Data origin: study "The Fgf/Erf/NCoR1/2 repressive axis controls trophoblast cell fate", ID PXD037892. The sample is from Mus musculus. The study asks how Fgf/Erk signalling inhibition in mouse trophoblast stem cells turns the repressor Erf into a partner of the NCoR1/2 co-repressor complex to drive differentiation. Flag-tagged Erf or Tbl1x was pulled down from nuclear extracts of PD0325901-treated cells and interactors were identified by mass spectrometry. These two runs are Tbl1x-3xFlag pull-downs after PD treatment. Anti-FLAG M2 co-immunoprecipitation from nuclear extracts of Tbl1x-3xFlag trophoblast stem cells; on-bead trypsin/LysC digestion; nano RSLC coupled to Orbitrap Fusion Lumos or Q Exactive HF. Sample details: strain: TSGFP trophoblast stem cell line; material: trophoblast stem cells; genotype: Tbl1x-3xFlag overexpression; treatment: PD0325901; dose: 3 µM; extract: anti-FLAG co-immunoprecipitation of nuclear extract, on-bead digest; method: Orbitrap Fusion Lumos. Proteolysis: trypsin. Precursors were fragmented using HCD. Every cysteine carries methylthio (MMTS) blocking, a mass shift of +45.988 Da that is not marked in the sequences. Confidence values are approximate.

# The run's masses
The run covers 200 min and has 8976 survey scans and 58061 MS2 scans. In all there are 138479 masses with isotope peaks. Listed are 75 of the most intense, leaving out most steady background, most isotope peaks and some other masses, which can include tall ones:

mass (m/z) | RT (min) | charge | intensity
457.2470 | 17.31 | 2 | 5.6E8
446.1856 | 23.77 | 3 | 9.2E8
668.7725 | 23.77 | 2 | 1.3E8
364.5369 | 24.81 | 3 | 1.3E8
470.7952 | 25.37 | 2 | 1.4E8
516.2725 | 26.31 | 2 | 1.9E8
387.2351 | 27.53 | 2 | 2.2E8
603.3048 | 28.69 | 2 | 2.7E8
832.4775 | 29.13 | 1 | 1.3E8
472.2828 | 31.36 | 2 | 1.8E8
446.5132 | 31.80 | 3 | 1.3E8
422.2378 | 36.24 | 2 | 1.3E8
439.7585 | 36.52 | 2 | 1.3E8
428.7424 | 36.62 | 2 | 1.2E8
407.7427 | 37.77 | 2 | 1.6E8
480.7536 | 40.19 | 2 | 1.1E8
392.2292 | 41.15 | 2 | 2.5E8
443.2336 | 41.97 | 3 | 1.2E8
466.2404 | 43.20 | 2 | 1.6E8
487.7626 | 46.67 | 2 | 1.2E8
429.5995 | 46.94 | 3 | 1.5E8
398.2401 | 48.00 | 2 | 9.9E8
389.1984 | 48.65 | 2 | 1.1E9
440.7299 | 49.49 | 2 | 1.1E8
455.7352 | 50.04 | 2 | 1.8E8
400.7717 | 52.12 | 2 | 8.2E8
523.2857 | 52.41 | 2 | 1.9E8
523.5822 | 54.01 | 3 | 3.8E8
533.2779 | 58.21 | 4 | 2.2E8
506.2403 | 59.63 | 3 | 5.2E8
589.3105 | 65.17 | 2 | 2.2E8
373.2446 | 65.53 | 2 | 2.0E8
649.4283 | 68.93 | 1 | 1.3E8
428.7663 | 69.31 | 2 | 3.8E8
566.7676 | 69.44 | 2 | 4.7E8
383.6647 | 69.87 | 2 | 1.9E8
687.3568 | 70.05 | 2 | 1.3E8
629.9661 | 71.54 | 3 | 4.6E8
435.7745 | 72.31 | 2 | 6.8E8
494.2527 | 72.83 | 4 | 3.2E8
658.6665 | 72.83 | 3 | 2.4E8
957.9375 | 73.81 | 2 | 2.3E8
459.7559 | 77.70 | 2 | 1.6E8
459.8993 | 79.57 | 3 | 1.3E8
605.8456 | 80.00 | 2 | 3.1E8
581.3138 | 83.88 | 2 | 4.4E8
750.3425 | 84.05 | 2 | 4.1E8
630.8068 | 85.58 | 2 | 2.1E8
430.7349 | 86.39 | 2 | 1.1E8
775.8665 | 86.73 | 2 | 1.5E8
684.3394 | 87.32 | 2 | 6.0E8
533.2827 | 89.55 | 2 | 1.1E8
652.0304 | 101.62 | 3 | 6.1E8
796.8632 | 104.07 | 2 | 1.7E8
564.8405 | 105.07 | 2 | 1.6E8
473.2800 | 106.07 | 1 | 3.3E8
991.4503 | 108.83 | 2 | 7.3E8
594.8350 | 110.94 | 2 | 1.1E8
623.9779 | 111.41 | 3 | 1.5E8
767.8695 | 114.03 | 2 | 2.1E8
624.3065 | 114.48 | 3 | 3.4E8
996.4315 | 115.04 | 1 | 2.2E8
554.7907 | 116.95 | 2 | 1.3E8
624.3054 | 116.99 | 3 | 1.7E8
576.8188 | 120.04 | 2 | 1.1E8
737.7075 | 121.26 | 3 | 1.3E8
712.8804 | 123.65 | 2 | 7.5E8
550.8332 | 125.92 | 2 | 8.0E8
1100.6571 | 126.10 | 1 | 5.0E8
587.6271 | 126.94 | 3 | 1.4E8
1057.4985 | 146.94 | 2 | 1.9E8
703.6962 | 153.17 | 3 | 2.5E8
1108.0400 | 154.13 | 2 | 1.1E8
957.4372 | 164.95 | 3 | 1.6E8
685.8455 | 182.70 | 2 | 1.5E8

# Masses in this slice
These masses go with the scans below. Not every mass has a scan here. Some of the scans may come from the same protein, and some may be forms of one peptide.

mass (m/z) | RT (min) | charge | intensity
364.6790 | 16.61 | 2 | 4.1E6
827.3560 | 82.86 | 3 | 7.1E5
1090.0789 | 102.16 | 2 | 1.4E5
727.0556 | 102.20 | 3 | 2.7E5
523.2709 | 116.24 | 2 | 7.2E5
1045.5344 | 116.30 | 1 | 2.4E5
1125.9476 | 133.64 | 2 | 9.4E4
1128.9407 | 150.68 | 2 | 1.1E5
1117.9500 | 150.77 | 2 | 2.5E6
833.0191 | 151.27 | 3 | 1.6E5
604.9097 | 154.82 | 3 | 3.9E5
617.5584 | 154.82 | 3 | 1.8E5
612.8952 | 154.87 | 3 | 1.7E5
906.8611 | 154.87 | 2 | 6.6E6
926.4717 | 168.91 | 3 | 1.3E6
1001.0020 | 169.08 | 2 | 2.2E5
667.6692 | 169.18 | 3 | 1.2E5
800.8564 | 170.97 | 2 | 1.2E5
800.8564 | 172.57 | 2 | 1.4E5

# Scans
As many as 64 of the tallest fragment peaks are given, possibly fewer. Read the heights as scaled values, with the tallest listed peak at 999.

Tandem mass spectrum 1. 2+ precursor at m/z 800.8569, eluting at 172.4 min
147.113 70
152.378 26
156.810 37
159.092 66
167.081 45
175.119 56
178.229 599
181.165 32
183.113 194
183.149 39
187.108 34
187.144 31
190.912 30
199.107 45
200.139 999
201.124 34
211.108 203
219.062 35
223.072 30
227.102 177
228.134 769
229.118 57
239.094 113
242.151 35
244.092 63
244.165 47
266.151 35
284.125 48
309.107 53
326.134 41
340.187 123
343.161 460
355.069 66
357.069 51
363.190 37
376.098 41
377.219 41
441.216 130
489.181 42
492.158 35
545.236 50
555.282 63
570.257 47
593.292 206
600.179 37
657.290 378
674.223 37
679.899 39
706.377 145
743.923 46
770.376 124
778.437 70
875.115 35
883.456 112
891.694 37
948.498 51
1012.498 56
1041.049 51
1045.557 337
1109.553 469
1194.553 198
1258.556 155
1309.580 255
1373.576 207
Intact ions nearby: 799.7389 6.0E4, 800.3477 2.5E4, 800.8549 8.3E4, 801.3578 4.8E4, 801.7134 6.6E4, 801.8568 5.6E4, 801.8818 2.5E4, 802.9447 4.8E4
Assigned peaks: 147.113 -> y1, 441.216 -> y3, 570.257 -> y4, 657.290 -> y5, 770.376 -> y6, 883.456 -> y7, 1012.498 -> y8, 1109.553 -> y9, 555.282 -> y9^2, 1258.556 -> y10, 1373.576 -> y11, 228.134 -> b2, 343.161 -> b3, 492.158 -> b4, 377.219 -> y3-CH4SO, 593.292 -> y5-CH4SO, 706.377 -> y6-CH4SO, 948.498 -> y8-CH4SO, 1045.557 -> y9-CH4SO, 1194.553 -> y10-CH4SO, 1309.580 -> y11-CH4SO, 211.108 -> b2-NH3, 326.134 -> b3-NH3, 200.139 -> a2, 183.113 -> internal IS-H2O, 199.107 -> internal PE-CO, 201.124 -> internal IS, 227.102 -> internal PE, 229.118 -> internal LD, 340.187 -> internal PEL, 376.098 -> internal CPE, 489.181 -> internal CPEL
Matches:
- NLDCPELISEFM[Oxidation]K	99%

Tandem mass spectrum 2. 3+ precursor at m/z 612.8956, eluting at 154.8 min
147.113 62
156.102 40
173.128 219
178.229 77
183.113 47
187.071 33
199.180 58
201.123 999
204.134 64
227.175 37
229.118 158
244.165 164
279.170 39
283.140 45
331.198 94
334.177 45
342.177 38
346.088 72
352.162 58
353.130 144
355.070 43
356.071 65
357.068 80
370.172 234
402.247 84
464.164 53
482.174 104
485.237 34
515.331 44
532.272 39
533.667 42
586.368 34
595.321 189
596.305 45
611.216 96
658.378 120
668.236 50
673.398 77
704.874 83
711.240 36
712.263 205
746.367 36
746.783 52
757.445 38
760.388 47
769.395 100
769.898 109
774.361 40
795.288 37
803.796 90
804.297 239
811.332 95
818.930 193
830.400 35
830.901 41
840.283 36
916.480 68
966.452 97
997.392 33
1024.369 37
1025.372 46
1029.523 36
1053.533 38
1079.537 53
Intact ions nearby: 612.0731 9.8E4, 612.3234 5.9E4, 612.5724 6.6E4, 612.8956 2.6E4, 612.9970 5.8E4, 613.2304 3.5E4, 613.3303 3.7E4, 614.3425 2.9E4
Assigned peaks: 147.113 -> y1, 204.134 -> y2, 353.130 -> y3, 482.174 -> y4, 611.216 -> y5, 712.263 -> y6, 811.332 -> y7, 997.392 -> y9, 229.118 -> b2, 711.240 -> b6, 840.283 -> b7, 464.164 -> y4-H2O, 201.123 -> a2
Matches:
- DIDDDLEGEVTEECGK, carrying an aluminium ion in place of three protons (+23.958 Da) at an undetermined site	90%

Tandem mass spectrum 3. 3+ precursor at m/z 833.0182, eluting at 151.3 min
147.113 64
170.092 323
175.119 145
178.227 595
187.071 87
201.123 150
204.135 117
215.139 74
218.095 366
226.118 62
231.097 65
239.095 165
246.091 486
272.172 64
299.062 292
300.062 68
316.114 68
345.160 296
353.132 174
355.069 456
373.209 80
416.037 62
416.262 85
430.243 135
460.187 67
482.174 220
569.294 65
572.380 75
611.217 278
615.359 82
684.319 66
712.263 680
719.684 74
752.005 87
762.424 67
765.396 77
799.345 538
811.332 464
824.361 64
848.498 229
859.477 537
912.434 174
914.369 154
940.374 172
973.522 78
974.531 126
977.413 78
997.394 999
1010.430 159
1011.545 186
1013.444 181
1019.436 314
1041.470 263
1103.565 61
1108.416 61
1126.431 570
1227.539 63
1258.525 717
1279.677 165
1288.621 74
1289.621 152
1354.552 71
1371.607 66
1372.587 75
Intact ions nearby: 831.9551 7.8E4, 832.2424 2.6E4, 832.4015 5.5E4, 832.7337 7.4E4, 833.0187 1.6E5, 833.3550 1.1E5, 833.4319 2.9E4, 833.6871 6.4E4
Relative to scan 2, the neutral mass is about 660.37 Da heavier. The peaks in common include that scan's y1, y2, y3, y4, y5, y6, y7 and y9. Moved by the same mass: scan 2's b6 to 1371.607 (b12 here).
Assigned peaks: 147.113 -> y1, 204.135 -> y2, 353.132 -> y3, 482.174 -> y4, 611.217 -> y5, 712.263 -> y6, 811.332 -> y7, 940.374 -> y8, 997.394 -> y9, 1126.431 -> y10, 1354.552 -> y12, 1019.436 -> y18^2, 246.091 -> b2, 345.160 -> b3, 460.187 -> b4, 1258.525 -> b11, 1371.607 -> b12, 1010.430 -> y18-H2O^2, 218.095 -> a2, 187.071 -> internal EG, 201.123 -> internal VT, 231.097 -> internal TE, 316.114 -> internal EGE, 569.294 -> internal PKDID, 684.319 -> internal PKDIDD
Matches:
- NMVDPKDIDDDLEGEVTEECGK	99%

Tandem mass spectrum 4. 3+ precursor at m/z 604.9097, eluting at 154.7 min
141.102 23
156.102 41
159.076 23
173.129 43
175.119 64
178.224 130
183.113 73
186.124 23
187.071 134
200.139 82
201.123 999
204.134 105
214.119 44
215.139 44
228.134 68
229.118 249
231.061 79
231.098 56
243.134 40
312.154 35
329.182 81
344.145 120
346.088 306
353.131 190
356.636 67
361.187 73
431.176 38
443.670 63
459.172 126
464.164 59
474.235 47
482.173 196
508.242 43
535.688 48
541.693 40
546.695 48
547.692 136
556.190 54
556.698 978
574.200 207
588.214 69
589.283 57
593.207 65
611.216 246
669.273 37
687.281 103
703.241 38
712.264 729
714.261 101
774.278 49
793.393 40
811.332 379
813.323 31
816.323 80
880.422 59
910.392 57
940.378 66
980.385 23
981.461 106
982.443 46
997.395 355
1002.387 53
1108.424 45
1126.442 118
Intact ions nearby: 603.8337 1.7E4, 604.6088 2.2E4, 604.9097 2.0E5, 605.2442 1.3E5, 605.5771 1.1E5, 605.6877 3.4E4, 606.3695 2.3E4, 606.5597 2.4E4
Relative to scan 2, this peptide measures about 23.96 Da lighter. Shared peaks include that scan's b2, y2, y3, y4, y5, y6, y7 and y9. Shifted by that mass: scan 2's b6 to 687.281, b7 to 816.323.
Assigned peaks: 204.134 -> y2, 353.131 -> y3, 482.173 -> y4, 611.216 -> y5, 712.264 -> y6, 356.636 -> y6^2, 811.332 -> y7, 940.378 -> y8, 997.395 -> y9, 1126.442 -> y10, 229.118 -> b2, 344.145 -> b3, 459.172 -> b4, 574.200 -> b5, 687.281 -> b6, 816.323 -> b7, 1002.387 -> b9, 186.124 -> y2-H2O, 464.164 -> y4-H2O, 593.207 -> y5-H2O, 1108.424 -> y10-H2O, 556.190 -> b5-H2O, 669.273 -> b6-H2O, 201.123 -> a2, 431.176 -> a4, 159.076 -> internal EG-CO, 187.071 -> internal EG, 215.139 -> internal LE-CO, 231.061 -> internal DD, 231.098 -> internal TE, 243.134 -> internal LE, 346.088 -> internal DDD
Matches:
- DIDDDLEGEVTEECGK	99%

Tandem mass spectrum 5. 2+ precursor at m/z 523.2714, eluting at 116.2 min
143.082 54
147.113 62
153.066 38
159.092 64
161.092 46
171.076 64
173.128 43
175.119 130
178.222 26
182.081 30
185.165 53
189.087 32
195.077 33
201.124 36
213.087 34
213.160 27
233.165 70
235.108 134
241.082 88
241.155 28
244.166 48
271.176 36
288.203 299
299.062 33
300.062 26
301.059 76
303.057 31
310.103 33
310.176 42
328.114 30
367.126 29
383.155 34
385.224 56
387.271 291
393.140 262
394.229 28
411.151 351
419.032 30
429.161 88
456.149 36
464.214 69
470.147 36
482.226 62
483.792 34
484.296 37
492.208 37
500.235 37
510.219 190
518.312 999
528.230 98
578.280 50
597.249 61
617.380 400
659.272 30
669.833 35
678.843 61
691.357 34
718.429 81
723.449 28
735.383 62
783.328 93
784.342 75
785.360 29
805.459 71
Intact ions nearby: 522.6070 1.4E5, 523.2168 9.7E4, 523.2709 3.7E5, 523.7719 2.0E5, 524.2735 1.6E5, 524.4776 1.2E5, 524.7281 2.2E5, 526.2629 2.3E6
Assigned peaks: 175.119 -> y1, 288.203 -> y2, 387.271 -> y3, 518.312 -> y4, 617.380 -> y5, 718.429 -> y6, 805.459 -> y7, 241.082 -> b2, 328.114 -> b3, 429.161 -> b4, 528.230 -> b5, 659.272 -> b6, 271.176 -> y2-NH3, 394.229 -> y7-H2O^2, 310.103 -> b3-H2O, 411.151 -> b4-H2O, 510.219 -> b5-H2O, 213.087 -> a2, 500.235 -> a5, 161.092 -> internal ST-CO, 171.076 -> internal ST-H2O, 173.128 -> internal TV-CO, 185.165 -> internal VL-CO, 189.087 -> internal ST, 201.124 -> internal TV, 213.160 -> internal VL
Matches:
- [Gln->pyro-Glu]-QESTVMVLR	99%

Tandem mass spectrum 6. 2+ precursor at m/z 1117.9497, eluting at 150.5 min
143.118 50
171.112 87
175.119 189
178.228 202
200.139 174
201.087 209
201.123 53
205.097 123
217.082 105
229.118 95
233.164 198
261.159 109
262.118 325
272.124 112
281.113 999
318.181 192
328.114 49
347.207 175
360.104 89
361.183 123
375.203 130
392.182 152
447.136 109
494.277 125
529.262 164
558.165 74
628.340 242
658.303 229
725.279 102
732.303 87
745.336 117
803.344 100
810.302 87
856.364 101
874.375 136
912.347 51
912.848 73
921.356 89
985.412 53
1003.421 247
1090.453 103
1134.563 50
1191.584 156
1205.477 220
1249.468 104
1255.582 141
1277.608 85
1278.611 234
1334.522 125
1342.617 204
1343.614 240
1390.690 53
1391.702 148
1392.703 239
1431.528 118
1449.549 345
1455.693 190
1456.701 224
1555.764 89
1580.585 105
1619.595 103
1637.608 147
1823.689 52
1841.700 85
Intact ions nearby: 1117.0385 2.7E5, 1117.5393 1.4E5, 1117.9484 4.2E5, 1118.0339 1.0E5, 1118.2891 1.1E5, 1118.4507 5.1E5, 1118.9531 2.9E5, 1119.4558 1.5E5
Assigned peaks: 281.113 -> y2, 201.087 -> b2, 272.124 -> b3, 529.262 -> b5, 658.303 -> b6, 745.336 -> b7, 874.375 -> b8, 1003.421 -> b9, 1090.453 -> b10, 1205.477 -> b11, 1334.522 -> b12, 1449.549 -> b13, 725.279 -> b13^2, 1580.585 -> b14, 1637.608 -> b15, 1841.700 -> b17, 921.356 -> b17^2, 856.364 -> b8-H2O, 985.412 -> b9-H2O, 1431.528 -> b13-H2O, 1619.595 -> b15-H2O, 810.302 -> b15-H2O^2, 1823.689 -> b17-H2O, 912.347 -> b17-H2O^2, 912.848 -> b17-NH3^2, 143.118 -> internal GL-CO, 171.112 -> internal GL, 200.139 -> internal AK, 205.097 -> internal GF, 217.082 -> internal ES, 233.164 -> internal LF-CO, 261.159 -> internal LF, 262.118 -> internal GFG, 318.181 -> internal FGL, 360.104 -> internal DED, 375.203 -> internal GFGL, 447.136 -> internal SDED
Matches:
- AEAKEESEESDEDMGFGLFD	99%

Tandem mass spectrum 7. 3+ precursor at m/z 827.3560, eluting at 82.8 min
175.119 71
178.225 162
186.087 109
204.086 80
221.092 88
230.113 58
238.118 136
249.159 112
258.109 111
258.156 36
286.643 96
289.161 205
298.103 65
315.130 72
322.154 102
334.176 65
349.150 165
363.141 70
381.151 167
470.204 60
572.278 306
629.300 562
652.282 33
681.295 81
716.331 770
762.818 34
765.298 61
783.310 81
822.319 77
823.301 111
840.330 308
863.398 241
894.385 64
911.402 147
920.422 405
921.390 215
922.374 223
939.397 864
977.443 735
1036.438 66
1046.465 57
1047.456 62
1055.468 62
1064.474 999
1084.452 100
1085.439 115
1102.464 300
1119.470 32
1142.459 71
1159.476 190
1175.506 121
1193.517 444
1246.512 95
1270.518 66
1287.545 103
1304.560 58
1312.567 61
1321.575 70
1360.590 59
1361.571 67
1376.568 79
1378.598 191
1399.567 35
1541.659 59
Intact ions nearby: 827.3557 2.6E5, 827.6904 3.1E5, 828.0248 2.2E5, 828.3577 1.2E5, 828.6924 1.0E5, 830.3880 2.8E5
Assigned peaks: 175.119 -> y1, 289.161 -> y2, 238.118 -> y4^2, 572.278 -> y5, 286.643 -> y5^2, 629.300 -> y6, 716.331 -> y7, 863.398 -> y8, 920.422 -> y9, 977.443 -> y10, 1064.474 -> y11, 1193.517 -> y12, 1321.575 -> y13, 1378.598 -> y14, 1541.659 -> y15, 381.151 -> b3, 783.310 -> b7, 840.330 -> b8, 939.397 -> b9, 470.204 -> b9^2, 1102.464 -> b10, 1159.476 -> b11, 1287.545 -> b12, 1046.465 -> y11-H2O, 1047.456 -> y11-NH3, 1175.506 -> y12-H2O, 1304.560 -> y13-NH3, 652.282 -> y13-H2O^2, 1360.590 -> y14-H2O, 1361.571 -> y14-NH3, 681.295 -> y14-NH3^2, 762.818 -> y15-NH3^2, 363.141 -> b3-H2O, 765.298 -> b7-H2O, 822.319 -> b8-H2O, 823.301 -> b8-NH3, 921.390 -> b9-H2O, 922.374 -> b9-NH3, 1084.452 -> b10-H2O, 1085.439 -> b10-NH3, 1142.459 -> b11-NH3, 1270.518 -> b12-NH3, 1399.567 -> b13-NH3, 911.402 -> a9, 186.087 -> internal GQ, 221.092 -> internal YG, 230.113 -> internal QE-CO, 258.109 -> internal QE, 315.130 -> internal GQE, 349.150 -> internal YGQ
Matches:
- QDHPSSMGVYGQESGGFSGPGENR	99%

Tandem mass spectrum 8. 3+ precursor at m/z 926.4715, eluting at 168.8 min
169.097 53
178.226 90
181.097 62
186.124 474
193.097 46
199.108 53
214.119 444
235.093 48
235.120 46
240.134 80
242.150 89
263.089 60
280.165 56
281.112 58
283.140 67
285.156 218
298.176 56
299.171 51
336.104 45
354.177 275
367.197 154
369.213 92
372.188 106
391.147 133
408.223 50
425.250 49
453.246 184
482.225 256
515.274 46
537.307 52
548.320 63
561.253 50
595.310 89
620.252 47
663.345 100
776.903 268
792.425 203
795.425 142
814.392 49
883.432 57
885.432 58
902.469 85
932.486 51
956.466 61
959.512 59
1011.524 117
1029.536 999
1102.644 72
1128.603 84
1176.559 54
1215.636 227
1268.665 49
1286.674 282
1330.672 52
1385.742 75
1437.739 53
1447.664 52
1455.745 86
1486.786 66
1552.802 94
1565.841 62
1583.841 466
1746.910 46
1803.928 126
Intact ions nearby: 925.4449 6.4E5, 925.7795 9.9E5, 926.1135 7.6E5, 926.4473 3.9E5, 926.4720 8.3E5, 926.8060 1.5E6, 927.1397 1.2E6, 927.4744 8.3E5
Assigned peaks: 367.197 -> y3, 482.225 -> y4, 595.310 -> y5, 795.425 -> y7, 932.486 -> y8, 1029.536 -> y9, 515.274 -> y9^2, 1128.603 -> y10, 1215.636 -> y11, 1286.674 -> y12, 1385.742 -> y13, 1486.786 -> y14, 1583.841 -> y15, 792.425 -> y15^2, 1746.910 -> y16, 1803.928 -> y17, 902.469 -> y17^2, 214.119 -> b2, 285.156 -> b3, 372.188 -> b4, 620.252 -> b6, 1011.524 -> y9-H2O, 1268.665 -> y12-H2O, 1565.841 -> y15-H2O, 354.177 -> b4-H2O, 453.246 -> b5-H2O, 956.466 -> b9-H2O, 1176.559 -> b11-H2O, 186.124 -> a2, 181.097 -> internal PT-H2O, 199.108 -> internal PT, 235.093 -> internal CL-CO, 235.120 -> internal PH, 242.150 -> internal LQ, 263.089 -> internal CL, 280.165 -> internal PTV-H2O, 298.176 -> internal PTV, 299.171 -> internal QIG, 336.104 -> internal SVC, 369.213 -> internal PTVA, 391.147 -> internal CLQ, 548.320 -> internal PHSII, 663.345 -> internal PHSIIN[Deamidated]
Matches:
- NVASVCLQIGYPTVASVPHSIIN[Deamidated]GYK	99%

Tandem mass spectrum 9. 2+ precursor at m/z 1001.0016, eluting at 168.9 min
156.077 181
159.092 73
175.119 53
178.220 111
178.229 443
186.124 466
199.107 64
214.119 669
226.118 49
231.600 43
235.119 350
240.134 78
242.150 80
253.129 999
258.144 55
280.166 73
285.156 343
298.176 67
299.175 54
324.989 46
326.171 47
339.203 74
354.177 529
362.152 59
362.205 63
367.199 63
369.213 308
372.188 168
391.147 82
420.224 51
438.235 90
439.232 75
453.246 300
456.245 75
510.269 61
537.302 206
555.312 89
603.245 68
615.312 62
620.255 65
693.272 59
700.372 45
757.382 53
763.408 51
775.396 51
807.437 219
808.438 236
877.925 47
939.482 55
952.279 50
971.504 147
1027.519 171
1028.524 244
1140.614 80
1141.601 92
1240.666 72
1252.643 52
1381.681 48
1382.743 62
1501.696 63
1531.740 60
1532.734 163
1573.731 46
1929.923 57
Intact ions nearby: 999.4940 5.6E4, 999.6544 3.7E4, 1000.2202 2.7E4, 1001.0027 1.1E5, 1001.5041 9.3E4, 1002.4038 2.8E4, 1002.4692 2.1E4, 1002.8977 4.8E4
Relative to scan 8, the neutral mass is about 776.40 Da lighter. Recurring here: that scan's b2, b3, b4 and b6. Shifted by that mass: scan 8's y8 to 156.077 (y1 here), y9 to 253.129 (y2 here), y11 to 439.232 (y4 here), y12 to 510.269 (y5 here), y15 to 807.437 (y8 here).
Assigned peaks: 156.077 -> y1, 253.129 -> y2, 439.232 -> y4, 510.269 -> y5, 807.437 -> y8, 1027.519 -> y10, 1140.614 -> y11, 214.119 -> b2, 285.156 -> b3, 372.188 -> b4, 620.255 -> b6, 235.119 -> y2-H2O, 354.177 -> b4-H2O, 453.246 -> b5-H2O, 186.124 -> a2, 199.107 -> internal PT, 240.134 -> internal VAS-H2O, 242.150 -> internal LQ, 258.144 -> internal VAS, 280.166 -> internal PTV-H2O, 298.176 -> internal PTV, 369.213 -> internal PTVA, 391.147 -> internal CLQ, 456.245 -> internal PTVAS, 555.312 -> internal PTVASV
Matches:
- NVASVCLQIGYPTVASVPH	99%

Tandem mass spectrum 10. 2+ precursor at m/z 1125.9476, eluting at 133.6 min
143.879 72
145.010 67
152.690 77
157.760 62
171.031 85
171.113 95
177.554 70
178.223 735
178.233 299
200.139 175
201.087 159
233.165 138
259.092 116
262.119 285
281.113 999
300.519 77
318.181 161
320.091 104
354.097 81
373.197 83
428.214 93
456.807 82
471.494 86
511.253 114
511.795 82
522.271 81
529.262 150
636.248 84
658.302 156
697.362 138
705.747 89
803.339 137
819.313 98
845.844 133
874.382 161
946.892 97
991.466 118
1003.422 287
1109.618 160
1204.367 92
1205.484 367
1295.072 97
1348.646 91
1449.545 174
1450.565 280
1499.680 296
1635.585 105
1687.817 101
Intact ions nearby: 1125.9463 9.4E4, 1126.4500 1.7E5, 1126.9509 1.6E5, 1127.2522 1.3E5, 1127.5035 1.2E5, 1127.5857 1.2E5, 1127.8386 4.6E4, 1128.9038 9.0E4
Relative to scan 6, this peptide measures about 16.00 Da heavier. Recurring here: scan 6's b2, b5, b6, b8, b9, b11, b13 and y2.
Assigned peaks: 281.113 -> y2, 201.087 -> b2, 529.262 -> b5, 658.302 -> b6, 874.382 -> b8, 1003.422 -> b9, 1205.484 -> b11, 1449.545 -> b13, 511.253 -> b5-H2O, 1635.585 -> b15-H2O, 262.119 -> internal GFG, 318.181 -> internal FGL, 320.091 -> internal DM[Oxidation]G
Matches:
- AEAKEESEESDEDM[Oxidation]GFGLFD	90%

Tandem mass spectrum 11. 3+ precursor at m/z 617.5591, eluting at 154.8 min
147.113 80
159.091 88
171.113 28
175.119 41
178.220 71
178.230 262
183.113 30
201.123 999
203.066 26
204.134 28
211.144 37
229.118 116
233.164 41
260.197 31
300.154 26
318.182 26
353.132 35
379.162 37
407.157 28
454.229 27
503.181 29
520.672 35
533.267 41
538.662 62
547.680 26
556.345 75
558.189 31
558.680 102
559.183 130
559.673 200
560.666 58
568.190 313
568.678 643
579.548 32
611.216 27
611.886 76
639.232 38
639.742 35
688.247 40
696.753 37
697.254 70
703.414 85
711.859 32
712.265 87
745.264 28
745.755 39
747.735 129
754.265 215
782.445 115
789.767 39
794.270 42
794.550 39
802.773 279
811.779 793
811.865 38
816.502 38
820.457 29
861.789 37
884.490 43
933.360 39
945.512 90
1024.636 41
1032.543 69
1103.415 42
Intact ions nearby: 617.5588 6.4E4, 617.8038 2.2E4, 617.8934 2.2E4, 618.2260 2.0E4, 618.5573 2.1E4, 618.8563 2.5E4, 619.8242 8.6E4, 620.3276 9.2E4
Against scan 4, this peptide measures about 37.95 Da heavier. The peaks in common include scan 4's b2, y2, y3, y5 and y6.
Assigned peaks: 147.113 -> y1, 204.134 -> y2, 353.132 -> y3, 611.216 -> y5, 712.265 -> y6, 639.232 -> y11^2, 696.753 -> y12^2, 754.265 -> y13^2, 503.181 -> y13^3, 811.779 -> y14^2, 229.118 -> b2, 745.264 -> y13-H2O^2, 745.755 -> y13-NH3^2, 802.773 -> y14-H2O^2, 201.123 -> a2, 611.886 -> p-NH3^3
Matches:
- DIDDDLEGEVTEECGK, carrying a calcium ion in place of two protons (+37.947 Da) at an undetermined site	90%

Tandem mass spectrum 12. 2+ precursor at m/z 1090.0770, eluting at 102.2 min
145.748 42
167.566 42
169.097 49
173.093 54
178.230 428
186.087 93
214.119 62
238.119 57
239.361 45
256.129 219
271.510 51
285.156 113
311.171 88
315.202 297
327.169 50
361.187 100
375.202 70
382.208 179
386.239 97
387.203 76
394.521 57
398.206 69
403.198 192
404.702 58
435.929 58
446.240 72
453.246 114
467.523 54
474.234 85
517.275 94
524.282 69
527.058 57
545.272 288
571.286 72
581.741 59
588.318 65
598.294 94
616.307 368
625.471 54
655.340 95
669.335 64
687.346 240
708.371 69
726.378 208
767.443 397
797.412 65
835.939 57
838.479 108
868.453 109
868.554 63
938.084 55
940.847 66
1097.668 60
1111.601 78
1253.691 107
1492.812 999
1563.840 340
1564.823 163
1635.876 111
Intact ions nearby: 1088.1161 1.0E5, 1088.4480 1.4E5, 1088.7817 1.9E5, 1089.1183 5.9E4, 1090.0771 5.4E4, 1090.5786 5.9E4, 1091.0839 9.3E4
Assigned peaks: 315.202 -> y3, 386.239 -> y4, 767.443 -> y9, 838.479 -> y10, 1111.601 -> y13, 1253.691 -> y15, 1492.812 -> y18, 1563.840 -> y19, 256.129 -> b3, 403.198 -> b4, 474.234 -> b5, 545.272 -> b6, 616.307 -> b7, 687.346 -> b8, 238.119 -> b3-H2O, 598.294 -> b7-H2O, 669.335 -> b8-H2O, 375.202 -> a4, 446.240 -> a5, 517.275 -> a6, 588.318 -> a7, 169.097 -> internal AP, 173.093 -> internal AT, 214.119 -> internal AAA, 285.156 -> internal AAAA, 311.171 -> internal AAAP, 361.187 -> internal AFAA, 382.208 -> internal PAAAA, 453.246 -> internal PAAAAA
Matches:
- PSAFAAAAPAAAATTAAPAAAAAPAK	90%

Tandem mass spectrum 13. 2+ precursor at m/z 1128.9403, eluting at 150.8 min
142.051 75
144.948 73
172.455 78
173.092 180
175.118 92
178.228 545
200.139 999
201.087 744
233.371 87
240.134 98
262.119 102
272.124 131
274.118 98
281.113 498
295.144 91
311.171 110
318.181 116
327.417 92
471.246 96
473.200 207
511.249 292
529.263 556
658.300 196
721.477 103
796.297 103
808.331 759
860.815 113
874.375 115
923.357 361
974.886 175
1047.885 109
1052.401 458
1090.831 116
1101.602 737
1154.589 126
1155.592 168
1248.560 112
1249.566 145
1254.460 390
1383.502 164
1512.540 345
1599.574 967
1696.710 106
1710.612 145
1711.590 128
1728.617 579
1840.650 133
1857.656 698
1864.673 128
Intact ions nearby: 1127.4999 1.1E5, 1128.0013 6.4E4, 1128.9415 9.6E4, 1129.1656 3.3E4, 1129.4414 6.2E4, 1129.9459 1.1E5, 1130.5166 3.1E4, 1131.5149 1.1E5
Against scan 6, the neutral mass is about 21.98 Da heavier. Recurring here: that scan's b2, b3, b5, b6 and b8.
Assigned peaks: 473.200 -> y4, 808.331 -> y7, 923.357 -> y8, 1052.401 -> y9, 1254.460 -> y11, 1383.502 -> y12, 1512.540 -> y13, 1599.574 -> y14, 1728.617 -> y15, 1857.656 -> y16, 201.087 -> b2, 272.124 -> b3, 529.263 -> b5, 658.300 -> b6, 874.375 -> b8, 1710.612 -> y15-H2O, 511.249 -> b5-H2O, 173.092 -> a2, 200.139 -> internal AK, 262.119 -> internal GFG, 318.181 -> internal FGL
Matches:
- AEAKEESEESDEDMGFGLFD plus a sodium ion in place of a proton (+21.982 Da), site not determined	90%

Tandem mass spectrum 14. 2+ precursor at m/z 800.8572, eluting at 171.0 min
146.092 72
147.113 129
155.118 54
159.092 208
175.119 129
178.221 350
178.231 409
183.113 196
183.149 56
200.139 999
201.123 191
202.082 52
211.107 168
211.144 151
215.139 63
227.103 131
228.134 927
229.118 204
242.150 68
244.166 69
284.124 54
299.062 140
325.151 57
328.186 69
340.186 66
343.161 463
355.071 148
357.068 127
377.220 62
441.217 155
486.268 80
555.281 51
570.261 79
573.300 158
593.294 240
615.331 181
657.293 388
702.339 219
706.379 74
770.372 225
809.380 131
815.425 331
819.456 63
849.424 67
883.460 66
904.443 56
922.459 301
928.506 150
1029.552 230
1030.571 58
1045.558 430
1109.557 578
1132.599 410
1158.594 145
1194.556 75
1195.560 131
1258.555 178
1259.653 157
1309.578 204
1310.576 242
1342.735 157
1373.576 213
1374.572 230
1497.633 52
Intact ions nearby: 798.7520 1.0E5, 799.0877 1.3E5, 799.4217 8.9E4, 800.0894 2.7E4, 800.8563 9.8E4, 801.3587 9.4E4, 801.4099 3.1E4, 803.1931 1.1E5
Same precursor as scan 1. Shared peaks include scan 1's y4, y5, y6, y7, y9, y9^2, y10 and y11.
Assigned peaks: 147.113 -> y1, 441.217 -> y3, 570.261 -> y4, 657.293 -> y5, 770.372 -> y6, 883.460 -> y7, 1109.557 -> y9, 555.281 -> y9^2, 1258.555 -> y10, 1373.576 -> y11, 228.134 -> b2, 343.161 -> b3, 377.220 -> y3-CH4SO, 593.294 -> y5-CH4SO, 706.379 -> y6-CH4SO, 1045.558 -> y9-CH4SO, 1194.556 -> y10-CH4SO, 1309.578 -> y11-CH4SO, 211.107 -> b2-NH3, 325.151 -> b3-H2O, 200.139 -> a2, 340.186 -> internal PEL, 1310.576 -> y11-CH4SO iso1, 1374.572 -> y11 iso1
Matches:
- NLDCPELISEFM[Oxidation]K	99%

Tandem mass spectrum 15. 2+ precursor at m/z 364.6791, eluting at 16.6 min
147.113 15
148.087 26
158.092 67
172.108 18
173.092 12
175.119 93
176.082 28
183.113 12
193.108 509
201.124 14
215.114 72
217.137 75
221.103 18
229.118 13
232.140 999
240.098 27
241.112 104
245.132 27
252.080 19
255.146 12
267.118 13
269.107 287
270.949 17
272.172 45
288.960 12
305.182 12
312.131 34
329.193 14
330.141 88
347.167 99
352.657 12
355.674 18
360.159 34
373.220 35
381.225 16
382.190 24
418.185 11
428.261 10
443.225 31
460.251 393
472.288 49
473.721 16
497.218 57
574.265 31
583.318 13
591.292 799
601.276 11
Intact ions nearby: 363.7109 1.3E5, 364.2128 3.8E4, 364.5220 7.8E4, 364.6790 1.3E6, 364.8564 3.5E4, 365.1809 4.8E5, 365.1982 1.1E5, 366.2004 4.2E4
Assigned peaks: nothing assigned
Matches: no peptide assigned

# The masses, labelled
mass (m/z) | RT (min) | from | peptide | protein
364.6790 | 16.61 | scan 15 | unassigned | -
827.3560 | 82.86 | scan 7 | QDHPSSMGVYGQESGGFSGPGENR | Ewsr1
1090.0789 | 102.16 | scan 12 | PSAFAAAAPAAAATTAAPAAAAAPAK | Rplp0
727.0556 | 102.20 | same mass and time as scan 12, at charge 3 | PSAFAAAAPAAAATTAAPAAAAAPAK | Rplp0
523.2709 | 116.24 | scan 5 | [Gln->pyro-Glu]-QESTVMVLR | Puf60
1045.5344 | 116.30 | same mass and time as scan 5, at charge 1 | [Gln->pyro-Glu]-QESTVMVLR | Puf60
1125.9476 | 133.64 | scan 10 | AEAKEESEESDEDM[Oxidation]GFGLFD | Rplp0
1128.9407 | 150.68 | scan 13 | AEAKEESEESDEDMGFGLFD with a sodium ion in place of a proton (+21.982 Da) (unlocalised) | Rplp0
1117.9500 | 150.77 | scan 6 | AEAKEESEESDEDMGFGLFD | Rplp0
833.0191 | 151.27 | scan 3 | NMVDPKDIDDDLEGEVTEECGK | Puf60
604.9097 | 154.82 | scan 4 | DIDDDLEGEVTEECGK | Puf60
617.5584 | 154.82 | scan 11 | DIDDDLEGEVTEECGK and a calcium ion in place of two protons (+37.947 Da), position not fixed by the fragments | Puf60
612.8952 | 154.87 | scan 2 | DIDDDLEGEVTEECGK plus an aluminium ion in place of three protons (+23.958 Da), site not determined | Puf60
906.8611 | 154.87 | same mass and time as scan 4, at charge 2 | DIDDDLEGEVTEECGK | Puf60
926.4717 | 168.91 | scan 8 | NVASVCLQIGYPTVASVPHSIIN[Deamidated]GYK | Rplp0
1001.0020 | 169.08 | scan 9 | NVASVCLQIGYPTVASVPH | Rplp0
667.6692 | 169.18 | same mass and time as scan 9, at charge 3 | NVASVCLQIGYPTVASVPH | Rplp0
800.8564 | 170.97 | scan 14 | NLDCPELISEFM[Oxidation]K | Cbx5
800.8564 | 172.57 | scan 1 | NLDCPELISEFM[Oxidation]K | Cbx5

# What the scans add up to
- Scans 2, 3, 4, 5 and 11: 3 peptides of Poly(U)-binding-splicing factor PUF60 (Puf60, Q3UEB3). These scans cover residues 464-494 of its 564 residues.
- Scans 6, 8, 9, 10, 12 and 13: 4 peptides of Large ribosomal subunit protein uL10 (Rplp0, P14869). These scans cover residues 221-246 and 272-317 of its 317 residues.